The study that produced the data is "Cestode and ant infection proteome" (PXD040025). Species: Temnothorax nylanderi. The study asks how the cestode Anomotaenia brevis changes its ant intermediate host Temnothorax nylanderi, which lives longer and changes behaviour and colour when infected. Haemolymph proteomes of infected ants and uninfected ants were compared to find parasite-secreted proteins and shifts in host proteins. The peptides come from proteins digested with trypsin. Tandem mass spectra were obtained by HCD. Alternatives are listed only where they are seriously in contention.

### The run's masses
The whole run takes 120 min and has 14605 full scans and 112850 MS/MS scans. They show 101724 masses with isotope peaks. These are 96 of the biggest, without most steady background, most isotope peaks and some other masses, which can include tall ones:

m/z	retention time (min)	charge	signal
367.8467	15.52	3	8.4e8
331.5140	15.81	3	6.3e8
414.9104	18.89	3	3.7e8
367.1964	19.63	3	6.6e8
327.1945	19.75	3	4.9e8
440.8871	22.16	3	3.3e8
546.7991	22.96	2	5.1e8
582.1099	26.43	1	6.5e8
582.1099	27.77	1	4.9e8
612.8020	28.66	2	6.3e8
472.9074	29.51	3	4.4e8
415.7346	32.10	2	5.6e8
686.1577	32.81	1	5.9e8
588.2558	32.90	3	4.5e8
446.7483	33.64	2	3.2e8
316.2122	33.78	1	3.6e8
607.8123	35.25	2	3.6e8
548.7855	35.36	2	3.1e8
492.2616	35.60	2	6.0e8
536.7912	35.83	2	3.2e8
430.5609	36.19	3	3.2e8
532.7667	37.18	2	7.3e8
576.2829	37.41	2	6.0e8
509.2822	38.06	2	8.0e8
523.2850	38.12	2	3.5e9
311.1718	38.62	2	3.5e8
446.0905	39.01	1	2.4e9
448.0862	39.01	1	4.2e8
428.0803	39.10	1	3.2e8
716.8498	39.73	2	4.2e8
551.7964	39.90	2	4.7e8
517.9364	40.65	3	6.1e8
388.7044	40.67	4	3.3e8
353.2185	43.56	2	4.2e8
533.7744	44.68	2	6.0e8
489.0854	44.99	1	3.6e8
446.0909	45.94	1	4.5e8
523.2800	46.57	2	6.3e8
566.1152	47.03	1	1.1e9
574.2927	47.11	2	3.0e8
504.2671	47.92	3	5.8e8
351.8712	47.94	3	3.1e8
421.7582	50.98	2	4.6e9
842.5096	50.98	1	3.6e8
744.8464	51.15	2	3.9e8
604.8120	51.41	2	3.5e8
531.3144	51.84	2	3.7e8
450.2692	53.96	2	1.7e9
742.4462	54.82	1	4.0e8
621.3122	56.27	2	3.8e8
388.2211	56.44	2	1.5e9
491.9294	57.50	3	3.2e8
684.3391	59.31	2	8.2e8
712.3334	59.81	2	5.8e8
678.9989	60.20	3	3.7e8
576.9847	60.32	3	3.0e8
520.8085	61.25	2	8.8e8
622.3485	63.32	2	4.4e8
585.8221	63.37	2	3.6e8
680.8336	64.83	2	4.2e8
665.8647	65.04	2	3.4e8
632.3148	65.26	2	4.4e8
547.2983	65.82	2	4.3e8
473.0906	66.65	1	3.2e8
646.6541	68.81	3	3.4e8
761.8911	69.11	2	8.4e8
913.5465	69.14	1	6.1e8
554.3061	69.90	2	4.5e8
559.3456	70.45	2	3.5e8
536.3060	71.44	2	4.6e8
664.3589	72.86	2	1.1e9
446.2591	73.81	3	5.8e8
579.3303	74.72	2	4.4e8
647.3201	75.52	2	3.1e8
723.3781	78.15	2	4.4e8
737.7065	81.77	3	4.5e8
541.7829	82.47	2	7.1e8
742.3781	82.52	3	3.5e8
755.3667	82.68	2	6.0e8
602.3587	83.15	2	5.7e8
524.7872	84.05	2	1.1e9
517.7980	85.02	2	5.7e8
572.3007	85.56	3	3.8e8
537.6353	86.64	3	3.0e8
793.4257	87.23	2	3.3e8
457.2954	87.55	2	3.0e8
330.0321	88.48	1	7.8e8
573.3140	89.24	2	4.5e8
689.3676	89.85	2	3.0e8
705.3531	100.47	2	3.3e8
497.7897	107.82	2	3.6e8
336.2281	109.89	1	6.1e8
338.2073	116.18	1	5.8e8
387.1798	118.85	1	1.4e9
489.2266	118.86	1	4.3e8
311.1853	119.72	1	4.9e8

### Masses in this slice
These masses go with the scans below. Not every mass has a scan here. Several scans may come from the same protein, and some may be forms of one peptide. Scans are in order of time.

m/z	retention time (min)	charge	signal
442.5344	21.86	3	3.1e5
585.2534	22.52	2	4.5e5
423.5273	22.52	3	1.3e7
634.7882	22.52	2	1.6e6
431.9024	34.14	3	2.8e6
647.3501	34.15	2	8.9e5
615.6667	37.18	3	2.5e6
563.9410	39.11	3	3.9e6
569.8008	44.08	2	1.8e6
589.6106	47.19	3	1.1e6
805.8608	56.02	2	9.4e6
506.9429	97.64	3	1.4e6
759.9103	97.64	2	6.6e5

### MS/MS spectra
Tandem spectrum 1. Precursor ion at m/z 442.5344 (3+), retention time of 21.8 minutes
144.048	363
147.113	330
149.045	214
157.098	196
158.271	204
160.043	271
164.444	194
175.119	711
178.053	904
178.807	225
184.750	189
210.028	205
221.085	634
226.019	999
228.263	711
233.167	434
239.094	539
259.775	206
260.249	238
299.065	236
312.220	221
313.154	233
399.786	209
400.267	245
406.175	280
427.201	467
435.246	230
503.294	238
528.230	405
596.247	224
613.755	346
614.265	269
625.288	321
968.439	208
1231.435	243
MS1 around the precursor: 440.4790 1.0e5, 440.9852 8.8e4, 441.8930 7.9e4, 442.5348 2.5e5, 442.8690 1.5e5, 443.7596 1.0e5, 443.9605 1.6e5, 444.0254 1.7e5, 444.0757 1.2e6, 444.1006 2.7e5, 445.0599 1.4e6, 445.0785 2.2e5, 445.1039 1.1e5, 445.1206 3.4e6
Best candidate: VGNSDSYH(+57.02)YAR
P(correct): 0.70
Alternative assignments: another sequence or form (prob. 0.30)
Peaks accounted for:
175.12  y1
427.20  y6^2
528.23  y8^2
613.76  y10^2
968.44  y7
157.10  b2

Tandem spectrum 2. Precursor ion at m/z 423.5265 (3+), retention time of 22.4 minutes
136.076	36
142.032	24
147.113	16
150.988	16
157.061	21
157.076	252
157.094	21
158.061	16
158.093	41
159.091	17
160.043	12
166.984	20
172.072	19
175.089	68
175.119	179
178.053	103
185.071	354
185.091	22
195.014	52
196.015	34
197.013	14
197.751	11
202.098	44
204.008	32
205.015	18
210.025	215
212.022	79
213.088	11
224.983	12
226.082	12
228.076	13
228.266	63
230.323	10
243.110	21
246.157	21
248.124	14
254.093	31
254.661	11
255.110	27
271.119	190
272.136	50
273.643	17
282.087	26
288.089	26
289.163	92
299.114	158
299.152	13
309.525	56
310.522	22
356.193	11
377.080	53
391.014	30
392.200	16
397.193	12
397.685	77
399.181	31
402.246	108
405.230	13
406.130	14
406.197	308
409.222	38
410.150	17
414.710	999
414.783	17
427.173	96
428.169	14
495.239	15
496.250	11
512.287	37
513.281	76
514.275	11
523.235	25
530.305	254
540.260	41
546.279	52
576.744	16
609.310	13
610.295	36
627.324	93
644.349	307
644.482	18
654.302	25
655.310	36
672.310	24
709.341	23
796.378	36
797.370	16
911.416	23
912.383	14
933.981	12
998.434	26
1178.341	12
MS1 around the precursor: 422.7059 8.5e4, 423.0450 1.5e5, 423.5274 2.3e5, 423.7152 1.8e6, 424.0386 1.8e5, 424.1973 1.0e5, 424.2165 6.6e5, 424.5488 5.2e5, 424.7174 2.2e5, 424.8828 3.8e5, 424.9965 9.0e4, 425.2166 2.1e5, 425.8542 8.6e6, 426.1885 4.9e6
Best candidate: VGNSDSYHYAR
P(correct): 0.90
Peaks accounted for:
175.12  y1
546.28  y4
158.09  y1-17
409.22  y3
796.38  y6
136.08  Imm-Y
998.43  y8
709.34  y5
246.16  y2
273.64  y4^2
576.74  y10-17^2

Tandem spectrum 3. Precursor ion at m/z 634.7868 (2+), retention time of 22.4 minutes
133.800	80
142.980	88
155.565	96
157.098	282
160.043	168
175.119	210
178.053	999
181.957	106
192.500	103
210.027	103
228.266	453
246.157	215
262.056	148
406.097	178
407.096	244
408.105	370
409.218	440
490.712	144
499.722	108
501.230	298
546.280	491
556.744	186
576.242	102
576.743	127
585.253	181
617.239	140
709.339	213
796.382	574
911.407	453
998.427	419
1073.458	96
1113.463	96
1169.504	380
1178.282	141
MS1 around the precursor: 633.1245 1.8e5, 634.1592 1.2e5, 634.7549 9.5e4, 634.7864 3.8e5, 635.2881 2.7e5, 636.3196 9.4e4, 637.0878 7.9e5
The same neutral mass as scan 2, in a different charge state and at about the same time. Shared peaks include that scan's y1, y2, y3, y4, y5, y6 and y8.
Best candidate: VGNSDSYHYAR
P(correct): 0.99
Peaks accounted for:
796.38  y6
546.28  y4
911.41  y7
409.22  y3
998.43  y8
1169.50  y10
157.10  b2
246.16  y2
709.34  y5
175.12  y1
556.74  y9^2
585.25  y10^2
490.71  y8-18^2
576.74  y10-17^2
499.72  y8^2
576.24  y10-18^2

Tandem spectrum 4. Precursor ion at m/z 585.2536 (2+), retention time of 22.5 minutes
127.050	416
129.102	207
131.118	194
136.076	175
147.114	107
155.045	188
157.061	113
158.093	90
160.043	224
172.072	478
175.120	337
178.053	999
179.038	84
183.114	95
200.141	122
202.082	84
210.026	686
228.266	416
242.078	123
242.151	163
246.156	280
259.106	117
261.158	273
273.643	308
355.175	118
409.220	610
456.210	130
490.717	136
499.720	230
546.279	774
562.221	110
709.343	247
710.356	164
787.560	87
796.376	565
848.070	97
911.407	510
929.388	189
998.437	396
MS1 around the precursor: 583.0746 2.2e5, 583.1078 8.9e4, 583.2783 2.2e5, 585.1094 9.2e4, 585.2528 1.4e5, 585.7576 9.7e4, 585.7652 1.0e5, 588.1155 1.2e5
Relative to scan 2, this peptide measures about 99.07 Da lighter. The two peak together, so the shorter may have broken off the longer in the ion source. The peaks in common include scan 2's y1, y2, y3, y4, y5, y6 and y8.
Best candidate: GNSDSYHYAR
P(correct): 0.99
Peaks accounted for:
546.28  y4
409.22  y3
796.38  y6
911.41  y7
172.07  b2
998.44  y8
175.12  y1
246.16  y2
709.34  y5
499.72  y8^2
155.05  b2-17
136.08  Imm-Y
490.72  y8-18^2
242.08  b3-17
355.18  y5^2
259.11  b3
158.09  y1-17
202.08  int. NS

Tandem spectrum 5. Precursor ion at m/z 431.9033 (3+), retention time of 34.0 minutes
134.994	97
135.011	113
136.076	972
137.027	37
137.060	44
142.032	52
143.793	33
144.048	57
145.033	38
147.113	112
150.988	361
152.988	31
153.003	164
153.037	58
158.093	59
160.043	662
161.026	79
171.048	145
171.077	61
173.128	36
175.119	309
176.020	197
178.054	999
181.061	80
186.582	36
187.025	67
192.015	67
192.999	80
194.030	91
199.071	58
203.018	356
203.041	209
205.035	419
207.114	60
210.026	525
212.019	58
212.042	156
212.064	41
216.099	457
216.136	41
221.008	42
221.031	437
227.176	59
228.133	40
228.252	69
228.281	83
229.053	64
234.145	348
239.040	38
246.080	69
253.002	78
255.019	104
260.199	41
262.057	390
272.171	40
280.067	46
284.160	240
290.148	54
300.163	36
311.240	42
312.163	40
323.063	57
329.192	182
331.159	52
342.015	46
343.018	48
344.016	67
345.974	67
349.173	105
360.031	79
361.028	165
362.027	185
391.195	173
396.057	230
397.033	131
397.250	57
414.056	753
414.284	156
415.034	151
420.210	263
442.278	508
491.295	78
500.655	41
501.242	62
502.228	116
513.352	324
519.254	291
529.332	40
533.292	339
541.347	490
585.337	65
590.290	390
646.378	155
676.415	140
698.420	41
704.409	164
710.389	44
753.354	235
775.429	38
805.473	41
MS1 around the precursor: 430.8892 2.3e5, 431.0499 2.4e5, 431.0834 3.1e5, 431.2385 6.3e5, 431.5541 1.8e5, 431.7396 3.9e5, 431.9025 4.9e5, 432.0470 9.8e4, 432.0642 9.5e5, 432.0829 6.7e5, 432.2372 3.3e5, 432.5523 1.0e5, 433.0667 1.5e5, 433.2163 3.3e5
Best candidate: RTALVYAQTDR
P(correct): 0.99
Peaks accounted for:
136.08  Imm-Y
442.28  b4
541.35  b5
590.29  y5
513.35  a5
175.12  y1
519.25  y4
753.35  y6
329.19  b3
391.20  y3
704.41  b6
414.28  a4
676.42  a6
502.23  y4-17
501.24  y4-18
158.09  y1-17
290.15  y2
312.16  b3-17

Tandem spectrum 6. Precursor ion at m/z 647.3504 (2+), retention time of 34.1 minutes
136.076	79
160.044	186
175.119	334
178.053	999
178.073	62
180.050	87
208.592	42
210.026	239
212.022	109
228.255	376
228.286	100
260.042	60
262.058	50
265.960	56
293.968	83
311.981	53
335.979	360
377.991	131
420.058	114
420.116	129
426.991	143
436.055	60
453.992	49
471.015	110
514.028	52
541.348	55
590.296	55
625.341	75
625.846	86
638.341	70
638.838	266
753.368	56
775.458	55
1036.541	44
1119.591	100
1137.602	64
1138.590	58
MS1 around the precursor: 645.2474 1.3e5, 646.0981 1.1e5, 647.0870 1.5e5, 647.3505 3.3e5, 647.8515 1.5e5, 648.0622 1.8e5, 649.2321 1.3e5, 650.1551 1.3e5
The same neutral mass as scan 5, at another charge and at about the same time. Recurring here: scan 5's b5, y1, y5 and y6.
Best candidate: RTALVYAQTDR
P(correct): 0.99
Peaks accounted for:
175.12  y1
638.84  parent-17^2
1119.59  b10
136.08  Imm-Y
638.34  parent-18^2
1137.60  y10
753.37  y6
775.46  b7
590.30  y5
541.35  b5
1036.54  y9

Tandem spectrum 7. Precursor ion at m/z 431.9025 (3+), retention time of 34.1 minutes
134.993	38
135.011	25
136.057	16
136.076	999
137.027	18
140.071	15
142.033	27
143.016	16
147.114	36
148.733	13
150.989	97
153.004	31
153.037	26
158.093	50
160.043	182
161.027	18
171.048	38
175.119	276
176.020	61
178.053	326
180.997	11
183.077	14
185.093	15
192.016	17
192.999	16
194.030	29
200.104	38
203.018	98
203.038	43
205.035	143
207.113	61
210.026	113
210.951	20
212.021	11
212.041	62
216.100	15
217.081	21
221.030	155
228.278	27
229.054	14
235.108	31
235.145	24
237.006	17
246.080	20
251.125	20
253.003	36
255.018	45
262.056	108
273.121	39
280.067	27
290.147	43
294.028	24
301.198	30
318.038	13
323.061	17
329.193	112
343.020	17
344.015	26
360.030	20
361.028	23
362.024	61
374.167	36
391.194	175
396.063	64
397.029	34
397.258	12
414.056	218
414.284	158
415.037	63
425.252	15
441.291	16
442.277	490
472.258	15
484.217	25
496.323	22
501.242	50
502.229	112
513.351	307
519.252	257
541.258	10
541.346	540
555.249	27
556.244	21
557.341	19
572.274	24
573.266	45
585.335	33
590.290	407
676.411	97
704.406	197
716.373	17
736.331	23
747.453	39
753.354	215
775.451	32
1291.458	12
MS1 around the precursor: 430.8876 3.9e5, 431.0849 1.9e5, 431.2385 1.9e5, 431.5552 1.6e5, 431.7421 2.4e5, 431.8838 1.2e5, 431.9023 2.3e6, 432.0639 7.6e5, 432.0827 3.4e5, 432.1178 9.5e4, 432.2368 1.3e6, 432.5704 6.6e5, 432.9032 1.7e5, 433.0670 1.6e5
Same neutral mass as scan 6, at another charge and at about the same time. The peaks in common include that scan's b5, b7, y1, y5 and y6.
Best candidate: RTALVYAQTDR
P(correct): 0.99
Peaks accounted for:
136.08  Imm-Y
541.35  b5
442.28  b4
590.29  y5
513.35  a5
175.12  y1
519.25  y4
753.35  y6
704.41  b6
391.19  y3
414.28  a4
329.19  b3
502.23  y4-17
676.41  a6
207.11  int. YA-28
158.09  y1-17
501.24  y4-18
573.27  y5-17
290.15  y2
747.45  a7
273.12  y2-17
200.10  int. AQ
374.17  y3-17
775.45  b7
235.11  int. YA
301.20  a3
572.27  y5-18
736.33  y6-17
217.08  int. TD
251.13  y4-18^2
425.25  b4-17

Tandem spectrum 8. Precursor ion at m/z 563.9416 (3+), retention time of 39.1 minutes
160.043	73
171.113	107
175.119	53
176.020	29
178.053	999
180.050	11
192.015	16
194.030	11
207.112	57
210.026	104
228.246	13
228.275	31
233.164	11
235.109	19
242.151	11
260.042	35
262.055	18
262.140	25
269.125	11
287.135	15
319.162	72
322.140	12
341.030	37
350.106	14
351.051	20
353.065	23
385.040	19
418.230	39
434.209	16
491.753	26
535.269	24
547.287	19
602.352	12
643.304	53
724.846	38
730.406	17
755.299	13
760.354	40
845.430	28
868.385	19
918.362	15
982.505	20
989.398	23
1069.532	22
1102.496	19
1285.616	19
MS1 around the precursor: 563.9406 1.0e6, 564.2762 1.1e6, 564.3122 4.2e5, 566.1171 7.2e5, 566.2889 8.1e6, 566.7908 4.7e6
Best candidate: AVAYSESHDQALVGDK
P(correct): 0.99
Peaks accounted for:
171.11  b2
319.16  y3
643.30  y12^2
760.35  y14^2
418.23  y4
724.85  y13^2
845.43  y8
491.75  y9^2
262.14  y2
535.27  y10^2
1069.53  y10
982.51  y9
1285.62  y12
730.41  y7
322.14  int. AYS
602.35  y6
242.15  b3

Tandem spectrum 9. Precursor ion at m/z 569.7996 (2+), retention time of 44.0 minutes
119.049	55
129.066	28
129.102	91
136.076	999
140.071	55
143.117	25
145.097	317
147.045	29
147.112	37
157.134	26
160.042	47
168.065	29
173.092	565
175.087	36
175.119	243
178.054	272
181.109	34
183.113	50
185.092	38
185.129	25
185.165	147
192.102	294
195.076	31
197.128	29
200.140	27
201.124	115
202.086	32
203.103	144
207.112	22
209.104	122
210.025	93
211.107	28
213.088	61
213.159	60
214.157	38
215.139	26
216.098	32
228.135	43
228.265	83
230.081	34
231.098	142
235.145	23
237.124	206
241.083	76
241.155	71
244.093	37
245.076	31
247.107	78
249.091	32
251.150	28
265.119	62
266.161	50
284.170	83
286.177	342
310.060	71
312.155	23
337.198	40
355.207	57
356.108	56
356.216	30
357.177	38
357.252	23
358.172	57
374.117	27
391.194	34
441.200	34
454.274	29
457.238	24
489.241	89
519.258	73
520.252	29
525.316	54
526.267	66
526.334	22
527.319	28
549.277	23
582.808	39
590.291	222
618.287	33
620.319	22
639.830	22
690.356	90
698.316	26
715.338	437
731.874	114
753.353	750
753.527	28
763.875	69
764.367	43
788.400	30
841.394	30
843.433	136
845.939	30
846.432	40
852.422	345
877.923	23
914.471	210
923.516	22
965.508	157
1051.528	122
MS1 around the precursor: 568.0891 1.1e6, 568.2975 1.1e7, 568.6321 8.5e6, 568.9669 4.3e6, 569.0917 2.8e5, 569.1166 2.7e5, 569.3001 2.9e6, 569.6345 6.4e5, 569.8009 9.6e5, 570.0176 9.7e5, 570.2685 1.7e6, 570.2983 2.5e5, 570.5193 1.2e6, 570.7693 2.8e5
Best candidate: TALVYAQTDR with an M+1 precursor
P(correct): 0.99
Peaks accounted for:
136.08  Imm-Y
753.35  y6
173.09  b2
852.42  y7
286.18  b3
145.10  a2
175.12  y1
590.29  y5
965.51  y8
185.17  int. LV-28
519.26  y4
213.16  int. LV
391.19  y3
157.13  int. AL-28
185.13  int. AL

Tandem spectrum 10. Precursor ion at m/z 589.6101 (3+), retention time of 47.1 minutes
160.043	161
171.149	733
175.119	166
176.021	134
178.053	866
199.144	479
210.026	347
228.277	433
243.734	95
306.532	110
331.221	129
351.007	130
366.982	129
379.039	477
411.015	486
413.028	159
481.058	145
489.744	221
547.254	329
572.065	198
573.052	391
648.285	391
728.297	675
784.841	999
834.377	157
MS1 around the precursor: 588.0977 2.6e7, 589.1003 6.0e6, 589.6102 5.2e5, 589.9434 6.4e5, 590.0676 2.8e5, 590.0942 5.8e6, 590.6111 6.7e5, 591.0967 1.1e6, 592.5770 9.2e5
Best candidate: VVLC(+57.02)SDDEQFGGERR
P(correct): 0.99
Peaks accounted for:
784.84  y13^2
171.15  a2
728.30  y12^2
199.14  b2
648.29  y11^2
547.25  y9^2
489.74  y8^2
175.12  y1
834.38  y14^2
331.22  y2

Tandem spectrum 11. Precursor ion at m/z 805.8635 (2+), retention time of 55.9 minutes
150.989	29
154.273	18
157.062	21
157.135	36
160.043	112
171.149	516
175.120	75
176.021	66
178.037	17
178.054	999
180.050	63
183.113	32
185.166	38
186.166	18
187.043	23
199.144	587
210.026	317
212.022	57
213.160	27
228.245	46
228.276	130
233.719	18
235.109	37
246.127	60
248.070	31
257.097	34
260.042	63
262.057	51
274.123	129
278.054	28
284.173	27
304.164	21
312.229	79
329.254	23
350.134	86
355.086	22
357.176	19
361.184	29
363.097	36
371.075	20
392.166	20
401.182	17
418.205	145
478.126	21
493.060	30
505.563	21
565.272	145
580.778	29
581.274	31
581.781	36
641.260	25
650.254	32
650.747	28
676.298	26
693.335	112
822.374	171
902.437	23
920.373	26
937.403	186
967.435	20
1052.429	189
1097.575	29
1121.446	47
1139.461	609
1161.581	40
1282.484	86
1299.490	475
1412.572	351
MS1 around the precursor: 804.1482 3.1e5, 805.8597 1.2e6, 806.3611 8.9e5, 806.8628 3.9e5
Compared with scan 10, the neutral mass is about 156.10 Da lighter. The peaks in common include that scan's b2 and y1. Moved by the same mass, divided by the ion's charge: scan 10's y12^2 to 650.25 (y11^2 here).
Best candidate: VVLC(+57.02)SDDEQFGGER
P(correct): 0.99
Peaks accounted for:
1139.46  y10
199.14  b2
171.15  a2
1299.49  y11
1412.57  y12
1052.43  y9
937.40  y8
822.37  y7
565.27  y5
418.21  y4
274.12  int. LC(+57.02)
693.34  y6
312.23  b3
175.12  y1
246.13  int. LC(+57.02)-28
1121.45  y10-18
185.17  int. VL-28
363.10  int. C(+57.02)SD
650.25  y11^2
248.07  int. C(+57.02)S
361.18  y3
213.16  int. VL
920.37  y8-17
676.30  y6-17
478.13  int. C(+57.02)SDD
304.16  y2
401.18  y4-17

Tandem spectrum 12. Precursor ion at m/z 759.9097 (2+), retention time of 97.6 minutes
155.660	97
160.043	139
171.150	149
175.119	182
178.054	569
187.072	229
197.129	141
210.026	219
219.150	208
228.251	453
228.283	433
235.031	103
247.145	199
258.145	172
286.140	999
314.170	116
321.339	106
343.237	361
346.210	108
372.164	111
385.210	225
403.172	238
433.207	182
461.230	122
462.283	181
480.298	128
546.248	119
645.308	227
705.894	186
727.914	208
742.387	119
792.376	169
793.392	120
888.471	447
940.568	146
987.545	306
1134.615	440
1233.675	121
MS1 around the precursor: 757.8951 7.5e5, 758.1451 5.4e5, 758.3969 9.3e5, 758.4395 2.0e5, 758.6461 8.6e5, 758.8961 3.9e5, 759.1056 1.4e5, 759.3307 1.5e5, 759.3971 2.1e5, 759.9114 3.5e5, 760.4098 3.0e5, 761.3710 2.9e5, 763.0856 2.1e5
Best candidate: ADVVFVFNFHPVK
P(correct): 0.99
Peaks accounted for:
286.14  b3
888.47  y7
1134.62  y9
343.24  y3
987.55  y8
187.07  b2
385.21  b4
462.28  y4-18
258.15  a3
480.30  y4
1233.68  y10
546.25  int. FNFH
314.17  int. DVV

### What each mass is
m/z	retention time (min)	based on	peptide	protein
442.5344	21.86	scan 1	VGNSDSYH(+57.02)YAR (uncertain)	1,4-alpha-glucan branching enzyme (A0A6J1QC27), if the peptide is right
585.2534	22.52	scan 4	GNSDSYHYAR	1,4-alpha-glucan branching enzyme (A0A6J1QC27)
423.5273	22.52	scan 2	VGNSDSYHYAR	1,4-alpha-glucan branching enzyme (A0A6J1QC27)
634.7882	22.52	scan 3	VGNSDSYHYAR	1,4-alpha-glucan branching enzyme (A0A6J1QC27)
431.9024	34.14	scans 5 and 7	RTALVYAQTDR	1,4-alpha-glucan branching enzyme (A0A6J1QC27)
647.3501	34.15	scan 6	RTALVYAQTDR	1,4-alpha-glucan branching enzyme (A0A6J1QC27)
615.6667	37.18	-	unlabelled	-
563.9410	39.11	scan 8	AVAYSESHDQALVGDK	1,4-alpha-glucan branching enzyme (A0A6J1QC27)
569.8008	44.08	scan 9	TALVYAQTDR with an M+1 precursor	1,4-alpha-glucan branching enzyme (A0A6J1QC27)
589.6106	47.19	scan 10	VVLC(+57.02)SDDEQFGGERR	1,4-alpha-glucan branching enzyme (A0A6J1QC27)
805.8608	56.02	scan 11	VVLC(+57.02)SDDEQFGGER	1,4-alpha-glucan branching enzyme (A0A6J1QC27)
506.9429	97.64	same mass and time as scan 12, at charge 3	ADVVFVFNFHPVK	1,4-alpha-glucan branching enzyme (A0A6J1QC27)
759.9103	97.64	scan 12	ADVVFVFNFHPVK	1,4-alpha-glucan branching enzyme (A0A6J1QC27)

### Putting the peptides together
- Scans 2, 3, 4, 5, 6, 7, 8, 9, 10, 11 and 12: 8 peptides of 1,4-alpha-glucan branching enzyme (LOC112459795, A0A6J1QC27, Temnothorax curvispinosus). These scans cover residues 464-479, 545-555, 610-622, 639-653 and 681-691 of its 691 residues. Scan 1 may belong here too.